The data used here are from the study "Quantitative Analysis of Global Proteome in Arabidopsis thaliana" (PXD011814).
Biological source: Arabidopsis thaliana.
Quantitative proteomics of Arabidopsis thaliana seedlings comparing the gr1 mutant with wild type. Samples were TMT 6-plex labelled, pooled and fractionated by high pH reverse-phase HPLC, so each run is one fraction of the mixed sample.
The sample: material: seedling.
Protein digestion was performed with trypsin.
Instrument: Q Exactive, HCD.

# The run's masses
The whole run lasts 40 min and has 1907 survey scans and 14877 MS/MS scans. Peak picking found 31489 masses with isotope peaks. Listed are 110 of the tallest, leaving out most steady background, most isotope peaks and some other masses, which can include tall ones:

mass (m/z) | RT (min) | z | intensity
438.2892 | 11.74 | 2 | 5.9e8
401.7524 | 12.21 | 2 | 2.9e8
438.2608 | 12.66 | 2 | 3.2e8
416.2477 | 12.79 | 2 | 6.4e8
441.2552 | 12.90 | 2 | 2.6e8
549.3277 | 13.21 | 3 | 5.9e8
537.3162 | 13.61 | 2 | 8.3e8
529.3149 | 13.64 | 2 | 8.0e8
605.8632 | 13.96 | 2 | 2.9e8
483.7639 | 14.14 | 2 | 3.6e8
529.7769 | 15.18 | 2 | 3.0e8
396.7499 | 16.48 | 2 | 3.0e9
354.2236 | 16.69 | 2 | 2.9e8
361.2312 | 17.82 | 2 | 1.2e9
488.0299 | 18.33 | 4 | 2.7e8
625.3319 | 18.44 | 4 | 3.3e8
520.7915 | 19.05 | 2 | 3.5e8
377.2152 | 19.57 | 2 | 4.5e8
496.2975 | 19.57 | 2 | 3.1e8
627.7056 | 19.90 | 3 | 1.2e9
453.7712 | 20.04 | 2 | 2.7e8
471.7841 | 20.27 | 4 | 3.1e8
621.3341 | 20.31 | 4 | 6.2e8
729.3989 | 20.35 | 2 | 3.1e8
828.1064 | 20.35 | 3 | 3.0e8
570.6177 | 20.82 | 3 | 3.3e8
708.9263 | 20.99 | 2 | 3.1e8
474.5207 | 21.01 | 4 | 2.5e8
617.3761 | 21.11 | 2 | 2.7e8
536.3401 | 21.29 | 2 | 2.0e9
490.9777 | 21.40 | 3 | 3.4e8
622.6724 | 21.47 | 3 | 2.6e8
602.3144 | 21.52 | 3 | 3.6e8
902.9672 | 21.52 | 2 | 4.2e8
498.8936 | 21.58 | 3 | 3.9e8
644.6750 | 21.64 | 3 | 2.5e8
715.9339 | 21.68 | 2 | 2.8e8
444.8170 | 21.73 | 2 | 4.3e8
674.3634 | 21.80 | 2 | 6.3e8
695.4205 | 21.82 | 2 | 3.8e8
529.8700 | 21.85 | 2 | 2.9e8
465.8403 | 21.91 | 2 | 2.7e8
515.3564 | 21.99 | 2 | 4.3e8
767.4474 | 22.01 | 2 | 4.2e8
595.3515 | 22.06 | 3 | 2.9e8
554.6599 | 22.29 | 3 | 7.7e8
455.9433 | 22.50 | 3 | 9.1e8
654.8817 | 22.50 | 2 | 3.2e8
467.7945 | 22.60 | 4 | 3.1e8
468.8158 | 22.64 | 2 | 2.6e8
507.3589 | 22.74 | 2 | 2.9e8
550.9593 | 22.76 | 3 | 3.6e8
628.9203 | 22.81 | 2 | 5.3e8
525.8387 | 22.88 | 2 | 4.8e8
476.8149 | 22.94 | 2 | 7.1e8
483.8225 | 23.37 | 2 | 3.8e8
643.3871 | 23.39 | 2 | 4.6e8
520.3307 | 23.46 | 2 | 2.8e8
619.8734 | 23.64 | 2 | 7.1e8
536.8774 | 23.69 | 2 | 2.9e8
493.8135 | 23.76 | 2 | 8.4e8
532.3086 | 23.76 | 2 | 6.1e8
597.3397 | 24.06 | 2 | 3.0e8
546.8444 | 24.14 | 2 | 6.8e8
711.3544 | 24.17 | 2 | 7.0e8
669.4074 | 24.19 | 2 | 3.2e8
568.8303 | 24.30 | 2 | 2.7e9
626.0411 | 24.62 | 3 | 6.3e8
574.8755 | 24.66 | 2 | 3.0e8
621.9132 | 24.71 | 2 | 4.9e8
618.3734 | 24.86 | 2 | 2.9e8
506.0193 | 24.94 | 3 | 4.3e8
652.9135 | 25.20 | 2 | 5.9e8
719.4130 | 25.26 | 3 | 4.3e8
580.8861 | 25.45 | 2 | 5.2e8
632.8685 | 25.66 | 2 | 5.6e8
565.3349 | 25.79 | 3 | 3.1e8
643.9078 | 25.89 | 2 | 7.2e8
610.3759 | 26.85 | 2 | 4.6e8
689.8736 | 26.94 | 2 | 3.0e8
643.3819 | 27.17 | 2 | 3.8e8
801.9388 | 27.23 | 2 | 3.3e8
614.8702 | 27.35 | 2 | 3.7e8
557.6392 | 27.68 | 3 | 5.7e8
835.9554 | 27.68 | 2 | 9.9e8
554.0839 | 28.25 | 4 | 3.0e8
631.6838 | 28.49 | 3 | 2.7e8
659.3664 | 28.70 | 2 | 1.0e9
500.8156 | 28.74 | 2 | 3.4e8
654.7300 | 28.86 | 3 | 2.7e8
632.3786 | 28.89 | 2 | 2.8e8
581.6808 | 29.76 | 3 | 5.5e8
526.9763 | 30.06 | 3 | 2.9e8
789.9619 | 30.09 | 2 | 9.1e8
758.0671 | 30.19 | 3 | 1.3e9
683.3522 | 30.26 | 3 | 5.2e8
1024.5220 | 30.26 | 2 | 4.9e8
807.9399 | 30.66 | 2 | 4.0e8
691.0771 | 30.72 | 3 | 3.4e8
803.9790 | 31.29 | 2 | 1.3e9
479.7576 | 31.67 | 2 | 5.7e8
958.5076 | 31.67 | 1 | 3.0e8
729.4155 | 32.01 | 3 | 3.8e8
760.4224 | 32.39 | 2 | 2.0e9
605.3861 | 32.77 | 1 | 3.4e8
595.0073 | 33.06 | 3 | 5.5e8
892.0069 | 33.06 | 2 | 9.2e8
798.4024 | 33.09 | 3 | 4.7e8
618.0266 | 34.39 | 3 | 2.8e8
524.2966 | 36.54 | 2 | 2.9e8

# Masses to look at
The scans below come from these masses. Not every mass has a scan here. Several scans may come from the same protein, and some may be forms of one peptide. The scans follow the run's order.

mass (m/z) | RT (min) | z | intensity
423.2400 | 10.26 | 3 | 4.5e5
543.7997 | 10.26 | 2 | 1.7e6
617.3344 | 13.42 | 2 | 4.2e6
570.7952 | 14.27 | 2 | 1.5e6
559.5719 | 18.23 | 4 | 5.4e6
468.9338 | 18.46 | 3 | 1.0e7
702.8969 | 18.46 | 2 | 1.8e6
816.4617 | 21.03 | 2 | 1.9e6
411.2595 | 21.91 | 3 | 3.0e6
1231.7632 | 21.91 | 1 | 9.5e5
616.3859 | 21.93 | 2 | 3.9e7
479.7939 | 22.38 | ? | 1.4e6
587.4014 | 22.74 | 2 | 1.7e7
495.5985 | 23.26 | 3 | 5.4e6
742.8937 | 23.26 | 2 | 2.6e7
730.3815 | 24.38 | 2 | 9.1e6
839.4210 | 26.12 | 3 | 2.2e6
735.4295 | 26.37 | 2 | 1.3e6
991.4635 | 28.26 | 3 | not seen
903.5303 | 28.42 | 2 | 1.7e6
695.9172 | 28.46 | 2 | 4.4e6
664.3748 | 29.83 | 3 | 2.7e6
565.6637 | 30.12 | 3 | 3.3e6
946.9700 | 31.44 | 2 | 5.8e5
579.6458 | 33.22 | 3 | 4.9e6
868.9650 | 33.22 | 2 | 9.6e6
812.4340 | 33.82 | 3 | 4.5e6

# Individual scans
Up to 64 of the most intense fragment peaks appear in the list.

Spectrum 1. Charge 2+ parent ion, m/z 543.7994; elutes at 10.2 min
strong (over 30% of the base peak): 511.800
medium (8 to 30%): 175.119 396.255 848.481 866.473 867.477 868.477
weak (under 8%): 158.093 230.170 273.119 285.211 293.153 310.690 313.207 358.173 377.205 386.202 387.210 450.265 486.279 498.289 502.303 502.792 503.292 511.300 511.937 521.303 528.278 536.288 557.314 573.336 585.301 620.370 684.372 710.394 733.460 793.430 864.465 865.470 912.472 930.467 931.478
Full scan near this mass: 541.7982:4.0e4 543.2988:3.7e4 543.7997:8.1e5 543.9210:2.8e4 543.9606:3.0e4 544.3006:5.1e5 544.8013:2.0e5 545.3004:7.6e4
Fragment annotation:
- y1-NH3, 158.09
- y1, 175.12
- whole tag, 230.17
- y2-NH3, 273.12
- y3-NH3, 386.20
- b2-CH4SO, 450.27
- a2, 486.28
- precursor-CH4SO++, 511.80
- y5, 573.34
- b4-CH4SO, 620.37
- b4, 684.37
- b5-CH4SO, 733.46
- b6-CH4SO, 848.48
- b6, 912.47
Best match: [+229.1629]-HM[+15.9949]VALDR [0.70]; [+229.1629]-M[+15.9949]HVALDR [0.10]; [+229.1629]-HM[+15.9949]AVLDR [0.10]
The peaks leave doubt about the order of one residue pair.
Source protein: Ubiquitin-like protease family profile domain-containing protein (AXX17_At4g06050, A0A178V1Z6), if the peptide is right

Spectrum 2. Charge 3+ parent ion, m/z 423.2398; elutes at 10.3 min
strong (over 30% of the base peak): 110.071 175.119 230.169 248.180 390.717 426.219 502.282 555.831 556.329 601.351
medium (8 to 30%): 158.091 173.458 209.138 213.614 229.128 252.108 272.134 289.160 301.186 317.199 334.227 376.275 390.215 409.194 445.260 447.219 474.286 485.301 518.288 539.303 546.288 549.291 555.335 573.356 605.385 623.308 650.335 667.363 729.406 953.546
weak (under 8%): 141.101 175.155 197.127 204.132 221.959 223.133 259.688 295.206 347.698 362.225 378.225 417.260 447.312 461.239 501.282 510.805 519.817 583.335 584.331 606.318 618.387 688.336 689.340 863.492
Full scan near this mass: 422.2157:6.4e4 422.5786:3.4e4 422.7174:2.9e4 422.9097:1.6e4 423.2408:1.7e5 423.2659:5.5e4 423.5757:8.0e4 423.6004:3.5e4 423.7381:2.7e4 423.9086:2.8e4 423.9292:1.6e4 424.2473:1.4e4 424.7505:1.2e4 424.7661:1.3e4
Fragment annotation:
- immonium H, 110.07
- y1-NH3, 158.09
- y1, 175.12
- y3++, 213.61
- whole tag, 230.17
- int. HN, 252.11
- y2-NH3, 272.13
- y2, 289.16
- b1, 317.20
- y3-NH3, 409.19
- a2, 417.26
- y3, 426.22
- b2, 445.26
- a3, 474.29
- b3, 502.28
- y4, 539.30
- a4, 573.36
- b4-H2O, 583.34
- b4, 601.35
- y5-NH3, 650.34
- y5, 667.36
- b5, 729.41
Best match: [+229.1629]-SQGVQIHNR [0.99]
Source protein: DNA-directed RNA polymerase subunit beta'' (rpoC2, P56764)

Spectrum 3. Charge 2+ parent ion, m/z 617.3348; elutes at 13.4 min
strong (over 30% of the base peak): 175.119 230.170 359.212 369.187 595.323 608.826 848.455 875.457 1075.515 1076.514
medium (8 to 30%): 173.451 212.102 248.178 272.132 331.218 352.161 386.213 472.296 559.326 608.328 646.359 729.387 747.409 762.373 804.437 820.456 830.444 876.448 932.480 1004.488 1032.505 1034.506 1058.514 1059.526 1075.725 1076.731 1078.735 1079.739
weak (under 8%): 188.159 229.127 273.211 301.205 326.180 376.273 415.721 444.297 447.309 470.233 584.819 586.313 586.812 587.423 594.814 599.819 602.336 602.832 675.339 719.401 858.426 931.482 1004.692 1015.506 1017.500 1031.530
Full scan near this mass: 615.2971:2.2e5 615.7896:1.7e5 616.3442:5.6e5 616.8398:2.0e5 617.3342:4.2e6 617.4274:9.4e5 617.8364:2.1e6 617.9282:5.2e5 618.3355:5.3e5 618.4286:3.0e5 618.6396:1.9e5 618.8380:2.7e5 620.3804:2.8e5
Fragment annotation:
- y1, 175.12
- int. PN, 212.10
- whole tag, 230.17
- y2-NH3, 272.13
- a1, 331.22
- b1, 359.21
- y3-NH3, 369.19
- y3, 386.21
- a2, 444.30
- y4-NH3, 470.23
- b2, 472.30
- b3, 559.33
- precursor-H2O++, 608.33
- precursor-NH3++, 608.83
- b4, 646.36
- y6, 675.34
- b5, 747.41
- y7, 762.37
- a6, 820.46
- b6-H2O, 830.44
- b6, 848.46
- y8-NH3, 858.43
- y8, 875.46
Best match: [+229.1629]-ELSSTTPNR [0.99]
Source protein: HnRNP-like protein (At4g26650, Q9SU99)

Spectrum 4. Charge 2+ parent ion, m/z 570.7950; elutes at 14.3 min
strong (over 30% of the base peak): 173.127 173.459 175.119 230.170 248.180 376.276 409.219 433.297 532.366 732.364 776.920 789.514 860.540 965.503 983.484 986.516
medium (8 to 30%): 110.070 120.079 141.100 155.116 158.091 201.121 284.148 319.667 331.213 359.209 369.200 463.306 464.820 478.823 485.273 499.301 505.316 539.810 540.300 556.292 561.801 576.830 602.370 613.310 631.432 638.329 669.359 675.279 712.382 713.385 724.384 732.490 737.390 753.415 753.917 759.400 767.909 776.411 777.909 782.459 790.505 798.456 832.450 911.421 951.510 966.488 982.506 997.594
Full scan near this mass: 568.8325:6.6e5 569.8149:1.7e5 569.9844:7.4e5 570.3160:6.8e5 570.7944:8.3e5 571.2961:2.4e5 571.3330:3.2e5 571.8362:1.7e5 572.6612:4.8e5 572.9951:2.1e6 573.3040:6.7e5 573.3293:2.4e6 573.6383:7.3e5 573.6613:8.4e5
Fragment annotation:
- immonium F, 120.08
- y1-NH3, 158.09
- y1, 175.12
- whole tag, 230.17
- b1, 331.21
- y3, 409.22
- precursor-H2O++, 561.80
- b5, 732.36
- b7, 966.49
Best match: [+229.1629]-TSQADSFR [0.85]
Source protein: Fimbrin-5 (FIM5, Q9FKI0)

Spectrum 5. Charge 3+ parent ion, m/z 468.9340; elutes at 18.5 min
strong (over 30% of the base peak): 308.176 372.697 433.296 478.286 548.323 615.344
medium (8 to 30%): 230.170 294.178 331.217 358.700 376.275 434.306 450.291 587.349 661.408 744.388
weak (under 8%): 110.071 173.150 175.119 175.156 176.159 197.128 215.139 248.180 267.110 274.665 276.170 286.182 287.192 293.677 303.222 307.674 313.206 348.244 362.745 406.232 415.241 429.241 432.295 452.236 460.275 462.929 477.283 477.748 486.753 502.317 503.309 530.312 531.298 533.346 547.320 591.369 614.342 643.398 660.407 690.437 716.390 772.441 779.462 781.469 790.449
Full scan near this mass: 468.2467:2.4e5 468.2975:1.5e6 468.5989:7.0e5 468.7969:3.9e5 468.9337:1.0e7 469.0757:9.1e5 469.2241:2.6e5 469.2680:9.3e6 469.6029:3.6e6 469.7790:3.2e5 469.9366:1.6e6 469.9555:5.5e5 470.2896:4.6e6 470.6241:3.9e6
Fragment annotation:
- immonium H, 110.07
- whole tag, 230.17
- int. HE, 267.11
- y3++, 274.67
- a1, 303.22
- b3++, 308.18
- b1, 331.22
- b4++, 372.70
- y1, 376.28
- b5++, 429.24
- y2, 433.30
- a2, 450.29
- b2-H2O, 460.28
- precursor-H2O+++, 462.93
- b6-H2O++, 477.75
- b2, 478.29
- b6++, 486.75
- y3-H2O, 530.31
- y3-NH3, 531.30
- y3, 548.32
- a3, 587.35
- b3, 615.34
- y4-H2O, 643.40
- y4, 661.41
- a4, 716.39
- b4, 744.39
- y5-H2O, 772.44
- y5, 790.45
Best match: [+229.1629]-TFHELN[+0.9840]GK[+229.1629] [0.99]
Source protein: HnRNP-like protein (At4g26650, Q9SU99)

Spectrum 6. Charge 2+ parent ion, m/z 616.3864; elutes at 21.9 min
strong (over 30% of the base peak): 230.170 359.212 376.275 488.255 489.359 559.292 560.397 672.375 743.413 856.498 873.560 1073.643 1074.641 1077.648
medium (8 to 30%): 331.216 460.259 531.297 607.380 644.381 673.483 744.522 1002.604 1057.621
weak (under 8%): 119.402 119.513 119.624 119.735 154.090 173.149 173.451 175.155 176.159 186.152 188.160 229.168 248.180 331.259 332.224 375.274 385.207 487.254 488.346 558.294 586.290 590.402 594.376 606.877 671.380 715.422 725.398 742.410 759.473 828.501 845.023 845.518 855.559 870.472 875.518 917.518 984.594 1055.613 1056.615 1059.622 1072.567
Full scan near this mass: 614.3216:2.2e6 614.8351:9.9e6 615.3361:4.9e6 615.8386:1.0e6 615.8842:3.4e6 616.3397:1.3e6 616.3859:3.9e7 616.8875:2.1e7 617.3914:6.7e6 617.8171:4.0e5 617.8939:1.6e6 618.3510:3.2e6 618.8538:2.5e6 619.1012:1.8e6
Fragment annotation:
- whole tag, 230.17
- a1, 331.22
- b1, 359.21
- y1, 376.28
- int. EALA, 385.21
- a2, 460.26
- b2, 488.26
- y2, 489.36
- a3, 531.30
- b3, 559.29
- y3, 560.40
- precursor-H2O++, 607.38
- a4, 644.38
- b4, 672.38
- y4, 673.48
- a5, 715.42
- b5-H2O, 725.40
- b5, 743.41
- y5, 744.52
- a6, 828.50
- b6, 856.50
- y6, 873.56
Best match: [+229.1629]-EEALAIK[+229.1629] [0.99]
Source protein: Large ribosomal subunit protein uL4z (RPL4A, Q9SF40)

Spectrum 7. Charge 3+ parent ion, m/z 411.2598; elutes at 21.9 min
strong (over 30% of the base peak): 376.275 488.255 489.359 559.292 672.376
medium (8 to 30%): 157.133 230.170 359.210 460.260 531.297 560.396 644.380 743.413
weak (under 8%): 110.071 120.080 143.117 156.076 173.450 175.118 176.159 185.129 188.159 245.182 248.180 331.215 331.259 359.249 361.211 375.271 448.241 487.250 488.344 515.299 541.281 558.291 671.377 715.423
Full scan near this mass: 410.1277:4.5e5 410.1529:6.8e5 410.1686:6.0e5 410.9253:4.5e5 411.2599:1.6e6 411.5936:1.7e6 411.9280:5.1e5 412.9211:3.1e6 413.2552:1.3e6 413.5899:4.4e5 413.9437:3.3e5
Same neutral mass as scan 6, at another charge and at about the same time. Shared peaks include that scan's b1, b2, b3, b4, b5, y1, y2 and y3.
Fragment annotation:
- int. AL-CO, 157.13
- int. AL, 185.13
- whole tag, 230.17
- y2++, 245.18
- a1, 331.22
- b1, 359.21
- y1-NH3, 359.25
- y1, 376.28
- a2, 460.26
- b2, 488.26
- y2, 489.36
- a3, 531.30
- b3-H2O, 541.28
- b3, 559.29
- y3, 560.40
- a4, 644.38
- b4, 672.38
- a5, 715.42
- b5, 743.41
Best match: [+229.1629]-EEALAIK[+229.1629] [0.98]
Source protein: Large ribosomal subunit protein uL4z (RPL4A, Q9SF40)

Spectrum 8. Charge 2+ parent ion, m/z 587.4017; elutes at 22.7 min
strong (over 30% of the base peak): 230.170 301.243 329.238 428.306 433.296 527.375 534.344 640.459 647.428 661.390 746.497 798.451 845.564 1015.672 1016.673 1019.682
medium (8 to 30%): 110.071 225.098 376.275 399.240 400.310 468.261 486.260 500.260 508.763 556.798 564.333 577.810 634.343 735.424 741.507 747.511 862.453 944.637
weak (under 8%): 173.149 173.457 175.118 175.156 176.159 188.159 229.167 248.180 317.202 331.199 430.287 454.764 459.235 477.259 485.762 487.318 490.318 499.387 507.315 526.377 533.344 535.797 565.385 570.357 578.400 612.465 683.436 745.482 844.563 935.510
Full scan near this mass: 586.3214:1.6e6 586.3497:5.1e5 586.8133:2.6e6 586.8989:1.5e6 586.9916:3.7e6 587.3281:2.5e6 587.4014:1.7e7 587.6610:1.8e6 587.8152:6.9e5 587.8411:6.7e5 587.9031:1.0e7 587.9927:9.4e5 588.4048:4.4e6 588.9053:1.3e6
Fragment annotation:
- whole tag, 230.17
- a1, 301.24
- b1, 329.24
- y1, 376.28
- a2, 400.31
- b2, 428.31
- y2, 433.30
- b3, 527.38
- y3, 534.34
- precursor-H2O++, 578.40
- a4, 612.47
- b4, 640.46
- y4, 647.43
- b5, 741.51
- y5, 746.50
- y6, 845.56
Best match: [+229.1629]-VVVITGK[+229.1629] [0.99]
Source protein: Eukaryotic translation initiation factor 5B (AT9943_LOCUS5686, A0A7G2E3E1)

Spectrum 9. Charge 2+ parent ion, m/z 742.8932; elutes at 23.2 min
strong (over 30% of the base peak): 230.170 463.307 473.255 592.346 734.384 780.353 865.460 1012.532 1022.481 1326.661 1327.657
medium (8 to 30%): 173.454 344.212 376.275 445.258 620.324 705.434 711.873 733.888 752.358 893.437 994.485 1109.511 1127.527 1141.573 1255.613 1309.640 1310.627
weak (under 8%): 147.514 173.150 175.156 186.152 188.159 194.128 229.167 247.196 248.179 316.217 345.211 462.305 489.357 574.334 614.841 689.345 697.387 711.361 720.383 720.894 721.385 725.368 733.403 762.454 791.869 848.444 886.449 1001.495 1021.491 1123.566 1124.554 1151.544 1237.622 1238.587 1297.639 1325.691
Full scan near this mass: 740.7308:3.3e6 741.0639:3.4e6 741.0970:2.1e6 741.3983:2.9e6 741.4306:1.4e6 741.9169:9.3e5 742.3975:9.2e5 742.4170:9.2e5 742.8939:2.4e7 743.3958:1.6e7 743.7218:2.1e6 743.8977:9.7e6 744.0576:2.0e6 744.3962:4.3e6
Fragment annotation:
- whole tag, 230.17
- a1, 316.22
- b1, 344.21
- y1, 376.28
- a2, 445.26
- y2, 463.31
- b2, 473.26
- y3-H2O, 574.33
- y3, 592.35
- b3, 620.32
- y4, 705.43
- precursor-H2O++, 733.89
- precursor-NH3++, 734.38
- a4, 752.36
- b4, 780.35
- y5-NH3, 848.44
- y5, 865.46
- b5, 893.44
- a6, 994.49
- y6, 1012.53
- b6, 1022.48
- b7, 1109.51
- y7-H2O, 1123.57
- y7-NH3, 1124.55
- y7, 1141.57
Best match: [+229.1629]-NEFC[+57.0215]LESK[+229.1629] [0.99]
Source protein: Ras-related protein RABA2a (RABA2A, O04486) (or a close relative)

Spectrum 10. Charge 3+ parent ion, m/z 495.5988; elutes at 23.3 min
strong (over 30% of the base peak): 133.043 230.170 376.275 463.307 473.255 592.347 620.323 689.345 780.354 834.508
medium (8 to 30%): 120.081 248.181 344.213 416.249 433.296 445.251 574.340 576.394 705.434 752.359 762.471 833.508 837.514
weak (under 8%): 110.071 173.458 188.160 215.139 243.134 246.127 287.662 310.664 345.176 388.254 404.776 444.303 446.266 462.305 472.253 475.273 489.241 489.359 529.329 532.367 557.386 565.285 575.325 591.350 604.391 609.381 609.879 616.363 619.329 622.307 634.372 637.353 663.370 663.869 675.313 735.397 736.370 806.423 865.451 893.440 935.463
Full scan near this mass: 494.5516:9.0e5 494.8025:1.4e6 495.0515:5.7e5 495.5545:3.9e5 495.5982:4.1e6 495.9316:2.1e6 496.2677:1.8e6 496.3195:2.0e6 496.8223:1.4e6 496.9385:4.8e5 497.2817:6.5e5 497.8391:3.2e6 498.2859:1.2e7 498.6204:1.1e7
Same neutral mass as scan 9, in a different charge state and at about the same time. The peaks in common include scan 9's b2, b3, b4, b5, y1, y2, y3 and y4.
Fragment annotation:
- immonium F, 120.08
- immonium C(cam), 133.04
- int. LE-CO, 215.14
- whole tag, 230.17
- int. LE, 243.13
- b1, 344.21
- y1, 376.28
- y2, 463.31
- b2, 473.26
- y3-H2O, 574.34
- y3-NH3, 575.33
- y3, 592.35
- b3, 620.32
- y4, 705.43
- a4, 752.36
- b4, 780.35
- b5, 893.44
Best match: [+229.1629]-NEFC[+57.0215]LESK[+229.1629] [0.99]
Source protein: Ras-related protein RABA2a (RABA2A, O04486) (or a close relative)

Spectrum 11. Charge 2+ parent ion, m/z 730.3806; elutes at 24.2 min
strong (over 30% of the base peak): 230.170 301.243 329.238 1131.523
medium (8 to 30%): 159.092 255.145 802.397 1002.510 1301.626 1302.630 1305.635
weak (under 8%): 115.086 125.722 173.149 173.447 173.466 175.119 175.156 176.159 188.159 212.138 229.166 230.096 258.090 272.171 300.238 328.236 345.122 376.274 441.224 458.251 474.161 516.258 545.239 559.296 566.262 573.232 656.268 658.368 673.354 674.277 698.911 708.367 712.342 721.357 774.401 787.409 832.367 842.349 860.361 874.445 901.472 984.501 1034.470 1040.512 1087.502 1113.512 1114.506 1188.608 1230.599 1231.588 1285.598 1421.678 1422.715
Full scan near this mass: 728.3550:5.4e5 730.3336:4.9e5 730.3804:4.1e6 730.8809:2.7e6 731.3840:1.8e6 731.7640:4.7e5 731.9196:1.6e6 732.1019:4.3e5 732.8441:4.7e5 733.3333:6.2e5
Fragment annotation:
- immonium W, 159.09
- y1, 175.12
- int. PC[+57.0215]-CO, 230.10
- whole tag, 230.17
- y2-NH3, 255.15
- int. PC[+57.0215], 258.09
- y2, 272.17
- a1, 301.24
- b1, 329.24
- int. PC[+57.0215]S, 345.12
- y3-NH3, 441.22
- y3, 458.25
- int. PC[+57.0215]SE, 474.16
- y4, 559.30
- y9++, 566.26
- int. PC[+57.0215]SEV, 573.23
- y5, 658.37
- b4, 673.35
- int. PC[+57.0215]SEVT, 674.28
- a5, 774.40
- y6, 787.41
- b5, 802.40
- y7, 874.45
- b6, 901.47
- b7-H2O, 984.50
- b7, 1002.51
- y8, 1034.47
- y9-H2O, 1113.51
- y9-NH3, 1114.51
- y9, 1131.52
Best match: [+229.1629]-VPC[+57.0215]SEVTWPR [0.99]
Source protein: 1-deoxy-D-xylulose 5-phosphate reductoisomerase, chloroplastic (DXR, Q9XFS9)

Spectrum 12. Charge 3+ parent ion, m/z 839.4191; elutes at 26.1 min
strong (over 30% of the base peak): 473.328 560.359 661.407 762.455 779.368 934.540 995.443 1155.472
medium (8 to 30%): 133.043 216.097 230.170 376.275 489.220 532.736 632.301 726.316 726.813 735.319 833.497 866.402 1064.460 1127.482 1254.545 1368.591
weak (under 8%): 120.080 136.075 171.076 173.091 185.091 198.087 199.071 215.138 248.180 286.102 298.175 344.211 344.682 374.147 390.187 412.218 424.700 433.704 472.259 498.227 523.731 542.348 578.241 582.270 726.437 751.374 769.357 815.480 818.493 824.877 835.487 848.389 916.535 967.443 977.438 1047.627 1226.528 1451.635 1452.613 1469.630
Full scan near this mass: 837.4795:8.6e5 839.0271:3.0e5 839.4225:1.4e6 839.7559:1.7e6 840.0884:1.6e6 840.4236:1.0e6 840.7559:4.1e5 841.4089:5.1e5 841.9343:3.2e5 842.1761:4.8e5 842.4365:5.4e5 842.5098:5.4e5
Fragment annotation:
- immonium F, 120.08
- immonium C(cam), 133.04
- int. TA, 173.09
- int. SP, 185.09
- int. NT-H2O, 198.09
- int. TL, 215.14
- int. NT, 216.10
- whole tag, 230.17
- b1, 344.21
- int. C[+57.0215]VN, 374.15
- y1, 376.28
- y2, 473.33
- y3-H2O, 542.35
- y3, 560.36
- b3, 632.30
- y4, 661.41
- a4, 751.37
- y5, 762.46
- b4, 779.37
- y6-H2O, 815.48
- y6, 833.50
- b5-H2O, 848.39
- b5, 866.40
- y7-H2O, 916.54
- y7, 934.54
- a6, 967.44
- b6-H2O, 977.44
- b6, 995.44
- y8, 1047.63
- a7, 1127.48
- b7, 1155.47
- b8, 1254.55
- b9, 1368.59
- b10-NH3, 1452.61
- b10, 1469.63
Best match: [+229.1629]-NQC[+57.0215]FSEC[+57.0215]VNTLTATTSPK[+229.1629] [0.99]
Source protein: Probable galactinol--sucrose galactosyltransferase 5 (RFS5, Q9FND9)

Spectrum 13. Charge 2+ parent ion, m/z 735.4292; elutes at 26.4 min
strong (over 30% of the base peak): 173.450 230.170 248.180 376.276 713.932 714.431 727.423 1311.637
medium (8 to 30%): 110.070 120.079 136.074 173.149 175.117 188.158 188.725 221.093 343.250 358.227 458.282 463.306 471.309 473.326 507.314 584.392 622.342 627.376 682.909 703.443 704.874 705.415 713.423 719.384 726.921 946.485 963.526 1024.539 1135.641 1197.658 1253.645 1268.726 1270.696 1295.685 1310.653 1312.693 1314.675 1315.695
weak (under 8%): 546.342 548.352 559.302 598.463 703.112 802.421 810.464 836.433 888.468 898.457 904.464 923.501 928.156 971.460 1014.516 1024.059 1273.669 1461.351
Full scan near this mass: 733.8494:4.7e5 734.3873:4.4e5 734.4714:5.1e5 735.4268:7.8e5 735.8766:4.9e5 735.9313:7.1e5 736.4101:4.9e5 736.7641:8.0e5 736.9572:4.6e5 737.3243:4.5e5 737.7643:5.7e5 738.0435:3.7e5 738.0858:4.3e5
Fragment annotation:
- immonium Y, 136.07
- whole tag, 230.17
- b1, 358.23
- y1, 376.28
- b2, 471.31
- y2, 507.31
- b3, 584.39
- y3, 622.34
- precursor-NH3++, 726.92
- precursor-NH3++ isotope, 727.42
- b6, 963.53
Best match: [+229.1629]-QLLYTDMK[+229.1629] [0.65]
Source protein: Putative ion channel POLLUX-like 2 (At5g43745, Q940Y9), if the peptide is right

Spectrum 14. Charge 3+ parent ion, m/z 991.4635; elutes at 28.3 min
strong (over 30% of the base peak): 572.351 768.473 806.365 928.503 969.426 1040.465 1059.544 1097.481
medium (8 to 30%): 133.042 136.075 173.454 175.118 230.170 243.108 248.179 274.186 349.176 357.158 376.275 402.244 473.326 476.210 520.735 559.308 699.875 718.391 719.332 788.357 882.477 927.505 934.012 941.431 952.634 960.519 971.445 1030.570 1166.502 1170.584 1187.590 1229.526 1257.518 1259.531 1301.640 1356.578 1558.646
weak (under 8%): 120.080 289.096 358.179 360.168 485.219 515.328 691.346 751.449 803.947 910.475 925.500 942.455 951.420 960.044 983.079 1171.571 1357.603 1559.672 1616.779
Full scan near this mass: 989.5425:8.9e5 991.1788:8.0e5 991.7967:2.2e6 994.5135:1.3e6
Fragment annotation:
- immonium C(cam), 133.04
- immonium Y, 136.08
- y1, 175.12
- whole tag, 230.17
- int. NQ, 243.11
- y2, 274.19
- int. QC[+57.0215], 289.10
- int. C[+57.0215]PV, 357.16
- y3, 402.24
- y4, 515.33
- b4, 559.31
- y5, 572.35
- b5, 719.33
- y7-NH3, 751.45
- y7, 768.47
- b6-H2O, 788.36
- b6, 806.37
- y8, 928.50
- a7, 941.43
- b7-H2O, 951.42
- b7, 969.43
- b8, 1040.47
- y9, 1059.54
- b9, 1097.48
- y10-NH3, 1170.58
- y10, 1187.59
- a10, 1229.53
- b10, 1257.52
- y11, 1301.64
- b11, 1356.58
- b13, 1558.65
- y14, 1616.78
Best match: [+229.1629]-GSGQC[+57.0215]SYAGC[+57.0215]VSDLNQMC[+57.0215]PVGLQVR [0.99]
Source protein: Thaumatin-like protein (At1g18250, P50699)

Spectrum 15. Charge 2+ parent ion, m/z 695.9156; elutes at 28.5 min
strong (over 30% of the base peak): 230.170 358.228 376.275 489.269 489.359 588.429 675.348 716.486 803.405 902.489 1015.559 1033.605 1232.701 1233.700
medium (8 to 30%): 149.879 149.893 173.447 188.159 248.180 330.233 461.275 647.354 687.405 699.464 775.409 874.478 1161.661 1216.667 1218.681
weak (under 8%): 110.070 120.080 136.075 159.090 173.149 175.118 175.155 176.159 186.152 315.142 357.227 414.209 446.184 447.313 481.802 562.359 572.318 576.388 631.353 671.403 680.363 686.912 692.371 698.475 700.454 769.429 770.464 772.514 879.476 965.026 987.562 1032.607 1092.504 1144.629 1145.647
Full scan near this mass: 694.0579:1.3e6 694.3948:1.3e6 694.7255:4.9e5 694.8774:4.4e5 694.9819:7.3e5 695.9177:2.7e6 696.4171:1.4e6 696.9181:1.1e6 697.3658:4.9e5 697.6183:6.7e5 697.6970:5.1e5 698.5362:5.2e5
Fragment annotation:
- immonium W, 159.09
- whole tag, 230.17
- int. WQ, 315.14
- a1, 330.23
- b1, 358.23
- y1, 376.28
- int. MWQ, 446.18
- a2, 461.28
- b2, 489.27
- y2, 489.36
- y3, 588.43
- a3, 647.35
- b3, 675.35
- precursor-H2O++, 686.91
- precursor-NH3++, 687.41
- y4-H2O, 698.48
- y4-NH3, 699.46
- y4, 716.49
- a4, 775.41
- b4, 803.41
- a6, 987.56
- b6, 1015.56
- y6, 1033.61
Best match: [+229.1629]-QMWQVIK[+229.1629] [0.99]
Source protein: Protein ROOT HAIR DEFECTIVE 3 (RHD3, P93042)

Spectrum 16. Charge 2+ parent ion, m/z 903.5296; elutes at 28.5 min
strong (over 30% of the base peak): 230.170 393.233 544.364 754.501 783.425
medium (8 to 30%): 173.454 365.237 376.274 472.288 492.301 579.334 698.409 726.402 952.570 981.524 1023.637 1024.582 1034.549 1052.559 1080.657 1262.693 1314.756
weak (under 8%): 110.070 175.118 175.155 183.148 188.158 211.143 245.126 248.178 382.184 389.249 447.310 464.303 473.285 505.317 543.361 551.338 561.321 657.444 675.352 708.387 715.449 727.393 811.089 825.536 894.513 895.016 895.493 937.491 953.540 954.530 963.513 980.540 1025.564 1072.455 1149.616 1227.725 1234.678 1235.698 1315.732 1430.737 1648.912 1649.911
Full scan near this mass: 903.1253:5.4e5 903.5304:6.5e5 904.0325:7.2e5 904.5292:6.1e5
Fragment annotation:
- int. PI-CO, 183.15
- int. PI, 211.14
- whole tag, 230.17
- a1, 365.24
- y1, 376.27
- b1, 393.23
- y2, 447.31
- a2, 464.30
- b2, 492.30
- y3, 544.36
- a3, 551.34
- b3-H2O, 561.32
- b3, 579.33
- y4, 657.44
- y12-H2O++, 698.41
- b4-H2O, 708.39
- b4, 726.40
- y5, 754.50
- b5, 783.43
- y6, 825.54
- precursor-H2O++, 894.51
- precursor-NH3++, 895.02
- b7-H2O, 963.51
- b7, 981.52
- y8, 1023.64
- b8-H2O, 1034.55
- b8, 1052.56
- y9, 1080.66
- b9, 1149.62
- y10, 1227.73
- b10, 1262.69
- y11, 1314.76
Best match: [+229.1629]-YVSFGPTAPIPAK[+229.1629] [0.99]
Source protein: Photosystem II repair protein PSB27-H1, chloroplastic (PSB27-1, Q9LR64)

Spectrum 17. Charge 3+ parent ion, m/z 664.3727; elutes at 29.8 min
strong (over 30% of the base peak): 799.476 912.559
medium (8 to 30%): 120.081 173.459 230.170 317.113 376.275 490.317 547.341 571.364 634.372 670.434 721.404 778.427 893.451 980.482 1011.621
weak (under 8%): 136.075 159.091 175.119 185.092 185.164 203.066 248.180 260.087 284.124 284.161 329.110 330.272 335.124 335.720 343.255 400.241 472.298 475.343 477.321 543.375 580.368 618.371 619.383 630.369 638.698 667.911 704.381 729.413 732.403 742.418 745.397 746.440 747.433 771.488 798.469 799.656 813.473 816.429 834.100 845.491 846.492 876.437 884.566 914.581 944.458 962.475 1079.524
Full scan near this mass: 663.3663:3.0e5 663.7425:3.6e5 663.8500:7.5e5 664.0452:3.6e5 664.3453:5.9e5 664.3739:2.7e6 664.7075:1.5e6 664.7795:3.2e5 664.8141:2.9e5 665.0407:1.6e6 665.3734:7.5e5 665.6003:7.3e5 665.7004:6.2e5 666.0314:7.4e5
Fragment annotation:
- int. SD, 203.07
- whole tag, 230.17
- int. SDG, 260.09
- b1, 343.26
- y1, 376.28
- b2, 472.30
- y2, 490.32
- a3, 543.38
- y3, 547.34
- b3, 571.36
- y4, 634.37
- b4, 670.43
- y5-NH3, 704.38
- y5, 721.40
- y6, 778.43
- b5, 799.48
- a6, 884.57
- y7, 893.45
- b6, 912.56
- y8-H2O, 962.48
- y8, 980.48
- b7, 1011.62
Best match: [+229.1629]-IEVVEIVSDGSSGNK[+229.1629] [0.99]
Source protein: Phosphopantetheine adenylyltransferase (COAD, Q9ZPV8)

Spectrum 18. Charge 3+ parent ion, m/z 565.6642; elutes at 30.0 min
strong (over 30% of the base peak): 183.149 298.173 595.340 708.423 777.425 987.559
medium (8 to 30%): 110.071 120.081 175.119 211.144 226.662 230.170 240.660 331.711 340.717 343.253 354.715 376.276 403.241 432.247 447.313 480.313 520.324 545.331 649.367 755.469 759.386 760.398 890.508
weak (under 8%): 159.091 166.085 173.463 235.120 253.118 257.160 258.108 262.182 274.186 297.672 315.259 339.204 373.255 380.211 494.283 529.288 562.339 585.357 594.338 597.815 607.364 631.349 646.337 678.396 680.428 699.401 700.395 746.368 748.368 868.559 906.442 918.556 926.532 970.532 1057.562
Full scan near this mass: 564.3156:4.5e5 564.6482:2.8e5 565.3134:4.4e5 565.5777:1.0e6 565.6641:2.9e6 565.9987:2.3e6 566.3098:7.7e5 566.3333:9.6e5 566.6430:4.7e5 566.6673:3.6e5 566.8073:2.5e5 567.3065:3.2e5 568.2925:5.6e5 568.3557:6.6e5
Fragment annotation:
- immonium H, 110.07
- immonium F, 120.08
- y1, 175.12
- int. LP-CO, 183.15
- int. LP, 211.14
- whole tag, 230.17
- b2++, 240.66
- y2-NH3, 257.16
- int. QE, 258.11
- y2, 274.19
- b3++, 298.17
- a1, 315.26
- int. PIQ, 339.20
- b1, 343.25
- b4++, 354.72
- y3, 373.26
- y6-H2O++, 380.21
- b5++, 403.24
- b2, 480.31
- y8++, 494.28
- y4, 520.32
- b3, 595.34
- y5-H2O, 631.35
- y5, 649.37
- a4, 680.43
- b4, 708.42
- y6-NH3, 760.40
- y6, 777.43
- y7, 890.51
- b6, 918.56
- y8-NH3, 970.53
- y8, 987.56
Best match: [+229.1629]-LHDLPIQEFVVR [0.99]
Source protein: aspartyl aminopeptidase (AT9943_LOCUS18332, A0A7G2F5U0)
Probably co-isolated: [+229.1629]-MAIPLLVPHMNLHDAK[+229.1629], charge 4, m/z 565.33; its peaks: y1 376.28, b2 432.25, y2 447.31, b3 545.33, y3 562.34, y4 699.40, b5 755.47, y7 1057.56

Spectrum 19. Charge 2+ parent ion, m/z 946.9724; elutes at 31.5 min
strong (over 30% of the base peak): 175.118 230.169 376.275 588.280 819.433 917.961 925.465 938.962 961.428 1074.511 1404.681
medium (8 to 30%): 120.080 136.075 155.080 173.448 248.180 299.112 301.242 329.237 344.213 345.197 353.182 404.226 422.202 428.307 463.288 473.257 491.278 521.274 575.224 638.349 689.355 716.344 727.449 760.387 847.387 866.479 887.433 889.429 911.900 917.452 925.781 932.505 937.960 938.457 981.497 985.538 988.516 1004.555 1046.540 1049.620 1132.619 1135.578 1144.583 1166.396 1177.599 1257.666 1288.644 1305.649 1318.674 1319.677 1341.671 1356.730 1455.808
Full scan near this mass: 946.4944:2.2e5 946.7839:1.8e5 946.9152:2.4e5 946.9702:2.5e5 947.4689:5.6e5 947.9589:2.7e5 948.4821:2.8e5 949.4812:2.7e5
Fragment annotation:
- immonium F, 120.08
- y1, 175.12
- whole tag, 230.17
- b1, 345.20
- b2, 473.26
- b3, 588.28
- b4, 716.34
- y7, 819.43
- b5, 847.39
- y8, 932.51
- precursor-H2O++, 937.96
- precursor-NH3++, 938.46
- precursor-NH3++ isotope, 938.96
- b6, 961.43
- b7, 1074.51
- y10, 1177.60
- y11-NH3, 1288.64
- y11, 1305.65
Best match: [+229.1629]-DQDQMNIPFLSAER [0.99]
Source protein: DNA-directed RNA polymerase subunit beta'' (rpoC2, P56764)

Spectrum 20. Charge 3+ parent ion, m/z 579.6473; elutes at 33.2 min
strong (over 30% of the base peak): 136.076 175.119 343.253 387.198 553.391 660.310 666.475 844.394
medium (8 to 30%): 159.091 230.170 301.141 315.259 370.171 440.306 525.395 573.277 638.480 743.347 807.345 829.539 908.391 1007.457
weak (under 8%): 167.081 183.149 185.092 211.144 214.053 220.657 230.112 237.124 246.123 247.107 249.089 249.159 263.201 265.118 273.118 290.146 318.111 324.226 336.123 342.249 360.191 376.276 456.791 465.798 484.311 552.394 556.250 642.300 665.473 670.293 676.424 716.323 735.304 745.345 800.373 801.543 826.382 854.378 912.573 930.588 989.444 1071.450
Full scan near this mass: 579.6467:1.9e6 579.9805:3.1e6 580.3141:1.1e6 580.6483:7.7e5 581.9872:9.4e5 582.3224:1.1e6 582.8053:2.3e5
Fragment annotation:
- immonium Y, 136.08
- immonium W, 159.09
- y1, 175.12
- int. PI-CO, 183.15
- int. PI, 211.14
- whole tag, 230.17
- int. YT-CO, 237.12
- int. YT-H2O, 247.11
- int. TM[+15.9949], 249.09
- int. YT, 265.12
- y2-NH3, 273.12
- y2, 290.15
- a1, 315.26
- int. TM[+15.9949]S-H2O, 318.11
- int. PIL, 324.23
- int. TM[+15.9949]S, 336.12
- b1, 343.25
- y3-NH3, 370.17
- y3, 387.20
- b2, 440.31
- a3, 525.40
- b3, 553.39
- y4-NH3, 556.25
- y4, 573.28
- a4, 638.48
- y5-H2O, 642.30
- y5, 660.31
- b4, 666.48
- y6-CH4SO, 743.35
- a5, 801.54
- y6, 807.35
- b5, 829.54
- y7-CH4SO, 844.39
- y7, 908.39
- b6-H2O, 912.57
- b6, 930.59
- y8-CH4SO, 1007.46
- y8, 1071.45
Best match: [+229.1629]-LPILYTM[+15.9949]SWPDR [0.99]
Source protein: 1-deoxy-D-xylulose 5-phosphate reductoisomerase, chloroplastic (DXR, Q9XFS9)

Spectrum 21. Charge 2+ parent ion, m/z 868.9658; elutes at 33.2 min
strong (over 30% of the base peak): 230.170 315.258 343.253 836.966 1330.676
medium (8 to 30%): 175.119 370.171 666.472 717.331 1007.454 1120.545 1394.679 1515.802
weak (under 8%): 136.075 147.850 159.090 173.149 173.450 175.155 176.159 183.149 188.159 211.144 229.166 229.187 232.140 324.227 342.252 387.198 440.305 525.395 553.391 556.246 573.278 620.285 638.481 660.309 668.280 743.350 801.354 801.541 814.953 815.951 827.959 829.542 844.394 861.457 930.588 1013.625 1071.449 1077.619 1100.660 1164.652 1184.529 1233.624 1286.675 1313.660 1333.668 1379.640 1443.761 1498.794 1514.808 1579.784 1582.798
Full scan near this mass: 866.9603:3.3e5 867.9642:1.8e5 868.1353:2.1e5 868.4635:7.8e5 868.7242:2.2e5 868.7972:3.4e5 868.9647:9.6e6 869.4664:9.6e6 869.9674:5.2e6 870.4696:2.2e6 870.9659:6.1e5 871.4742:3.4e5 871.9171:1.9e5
Same neutral mass as scan 20, at another charge and at about the same time. Shared peaks include that scan's b4, b5, b6, y1, y3, y4, y5 and y8.
Fragment annotation:
- immonium Y, 136.08
- immonium W, 159.09
- y1, 175.12
- whole tag, 230.17
- a1, 315.26
- int. PIL, 324.23
- b1, 343.25
- y3-NH3, 370.17
- y3, 387.20
- b2, 440.31
- a3, 525.40
- b3, 553.39
- y4-NH3, 556.25
- y4, 573.28
- a4, 638.48
- y5, 660.31
- b4, 666.47
- y6-CH4SO, 743.35
- a5, 801.54
- b5, 829.54
- precursor-CH4SO++, 836.97
- y7-CH4SO, 844.39
- b6, 930.59
- y8-CH4SO, 1007.45
- b7-CH4SO, 1013.63
- y8, 1071.45
- b7, 1077.62
- b8-CH4SO, 1100.66
- y9-CH4SO, 1120.55
- b8, 1164.65
- y9, 1184.53
- y10-CH4SO, 1233.62
- y11-CH4SO, 1330.68
- y11, 1394.68
Best match: [+229.1629]-LPILYTM[+15.9949]SWPDR [0.99]
Source protein: 1-deoxy-D-xylulose 5-phosphate reductoisomerase, chloroplastic (DXR, Q9XFS9)

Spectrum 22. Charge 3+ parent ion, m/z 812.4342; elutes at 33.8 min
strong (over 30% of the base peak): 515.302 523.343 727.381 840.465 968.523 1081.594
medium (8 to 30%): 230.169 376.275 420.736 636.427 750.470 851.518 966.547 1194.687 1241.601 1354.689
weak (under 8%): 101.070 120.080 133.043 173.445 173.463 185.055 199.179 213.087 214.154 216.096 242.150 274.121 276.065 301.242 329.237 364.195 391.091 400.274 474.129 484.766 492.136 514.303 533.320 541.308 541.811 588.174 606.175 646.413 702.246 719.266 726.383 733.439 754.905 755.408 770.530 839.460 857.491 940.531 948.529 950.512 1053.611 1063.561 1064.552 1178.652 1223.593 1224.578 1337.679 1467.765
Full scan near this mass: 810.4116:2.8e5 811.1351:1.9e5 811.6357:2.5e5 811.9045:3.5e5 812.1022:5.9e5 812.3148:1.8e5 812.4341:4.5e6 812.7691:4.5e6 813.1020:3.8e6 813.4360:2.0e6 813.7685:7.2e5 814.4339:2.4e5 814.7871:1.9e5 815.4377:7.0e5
Fragment annotation:
- immonium Q, 101.07
- immonium F, 120.08
- immonium C(cam), 133.04
- int. DP, 213.09
- int. IQ-CO, 214.15
- int. TN, 216.10
- whole tag, 230.17
- int. IQ, 242.15
- int. IC[+57.0215], 274.12
- int. C[+57.0215]D, 276.07
- a1, 301.24
- b1, 329.24
- y1, 376.28
- int. C[+57.0215]DD, 391.09
- b2, 400.27
- int. C[+57.0215]DDT, 492.14
- b3, 515.30
- y2, 523.34
- y3, 636.43
- b5, 727.38
- y4-NH3, 733.44
- y4, 750.47
- b6, 840.47
- y5, 851.52
- a7, 940.53
- y6-H2O, 948.53
- b7-H2O, 950.51
- y6, 966.55
- b7, 968.52
- y7-H2O, 1063.56
- y7-NH3, 1064.55
- b9, 1194.69
- y8-H2O, 1223.59
- y8-NH3, 1224.58
- y8, 1241.60
- y9, 1354.69
- y10, 1467.77
Best match: [+229.1629]-VADPDIQLIC[+57.0215]DDTNIFK[+229.1629] [0.99]
Source protein: Protein PEROXIN-4 (PEX4, Q8LGF7)

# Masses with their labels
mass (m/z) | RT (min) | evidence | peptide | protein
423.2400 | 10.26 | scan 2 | [+229.1629]-SQGVQIHNR | rpoC2
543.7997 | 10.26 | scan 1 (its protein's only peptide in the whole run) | [+229.1629]-HM[+15.9949]VALDR (uncertain) | Ubiquitin-like protease family profile domain-containing protein (A0A178V1Z6), if the peptide is right (rests on one peptide)
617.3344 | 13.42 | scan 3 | [+229.1629]-ELSSTTPNR | HnRNP-like protein (Q9SU99)
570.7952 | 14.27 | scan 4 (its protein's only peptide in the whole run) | [+229.1629]-TSQADSFR | FIM5 (rests on one peptide)
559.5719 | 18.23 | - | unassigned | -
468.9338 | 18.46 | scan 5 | [+229.1629]-TFHELN[+0.9840]GK[+229.1629] | HnRNP-like protein (Q9SU99)
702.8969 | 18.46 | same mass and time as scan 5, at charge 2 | [+229.1629]-TFHELN[+0.9840]GK[+229.1629] | HnRNP-like protein (Q9SU99)
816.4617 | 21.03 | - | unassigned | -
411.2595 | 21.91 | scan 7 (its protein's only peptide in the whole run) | [+229.1629]-EEALAIK[+229.1629] | RPL4A (rests on one peptide)
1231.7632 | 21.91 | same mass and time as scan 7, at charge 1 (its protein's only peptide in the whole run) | [+229.1629]-EEALAIK[+229.1629] | RPL4A (rests on one peptide)
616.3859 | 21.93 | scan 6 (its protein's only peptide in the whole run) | [+229.1629]-EEALAIK[+229.1629] | RPL4A (rests on one peptide)
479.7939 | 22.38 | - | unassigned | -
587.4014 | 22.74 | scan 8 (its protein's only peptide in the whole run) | [+229.1629]-VVVITGK[+229.1629] | Eukaryotic translation initiation factor 5B (A0A7G2E3E1) (rests on one peptide)
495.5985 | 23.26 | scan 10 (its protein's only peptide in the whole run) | [+229.1629]-NEFC[+57.0215]LESK[+229.1629] | RABA2A (or a close relative) (rests on one peptide)
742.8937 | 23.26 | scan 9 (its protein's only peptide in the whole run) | [+229.1629]-NEFC[+57.0215]LESK[+229.1629] | RABA2A (or a close relative) (rests on one peptide)
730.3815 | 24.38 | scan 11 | [+229.1629]-VPC[+57.0215]SEVTWPR | DXR
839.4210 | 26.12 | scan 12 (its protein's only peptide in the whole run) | [+229.1629]-NQC[+57.0215]FSEC[+57.0215]VNTLTATTSPK[+229.1629] | RFS5 (rests on one peptide)
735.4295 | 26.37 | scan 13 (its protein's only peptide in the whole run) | [+229.1629]-QLLYTDMK[+229.1629] (uncertain) | At5g43745, if the peptide is right (rests on one peptide)
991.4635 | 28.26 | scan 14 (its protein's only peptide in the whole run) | [+229.1629]-GSGQC[+57.0215]SYAGC[+57.0215]VSDLNQMC[+57.0215]PVGLQVR | At1g18250 (rests on one peptide)
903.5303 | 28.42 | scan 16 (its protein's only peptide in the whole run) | [+229.1629]-YVSFGPTAPIPAK[+229.1629] | PSB27-1 (rests on one peptide)
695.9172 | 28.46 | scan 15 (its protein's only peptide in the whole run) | [+229.1629]-QMWQVIK[+229.1629] | RHD3 (rests on one peptide)
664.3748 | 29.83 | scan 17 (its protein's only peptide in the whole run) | [+229.1629]-IEVVEIVSDGSSGNK[+229.1629] | COAD (rests on one peptide)
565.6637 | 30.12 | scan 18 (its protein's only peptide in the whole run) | [+229.1629]-LHDLPIQEFVVR | aspartyl aminopeptidase (A0A7G2F5U0) (rests on one peptide)
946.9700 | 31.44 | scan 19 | [+229.1629]-DQDQMNIPFLSAER | rpoC2
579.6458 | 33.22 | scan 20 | [+229.1629]-LPILYTM[+15.9949]SWPDR | DXR
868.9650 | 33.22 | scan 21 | [+229.1629]-LPILYTM[+15.9949]SWPDR | DXR
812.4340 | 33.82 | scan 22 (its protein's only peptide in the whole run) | [+229.1629]-VADPDIQLIC[+57.0215]DDTNIFK[+229.1629] | PEX4 (rests on one peptide)

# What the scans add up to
- Scans 2 and 19: 2 peptides of DNA-directed RNA polymerase subunit beta'' (rpoC2, P56764). These scans cover residues 496-509 and 1206-1214 of its 1376 residues.
- Scans 3 and 5: 2 peptides of HnRNP-like protein (At4g26650, Q9SU99). These scans cover residues 176-183 and 194-202 of its 524 residues.
- Scans 11, 20 and 21: 2 peptides of 1-deoxy-D-xylulose 5-phosphate reductoisomerase, chloroplastic (DXR, Q9XFS9). These scans cover residues 347-368 of its 477 residues.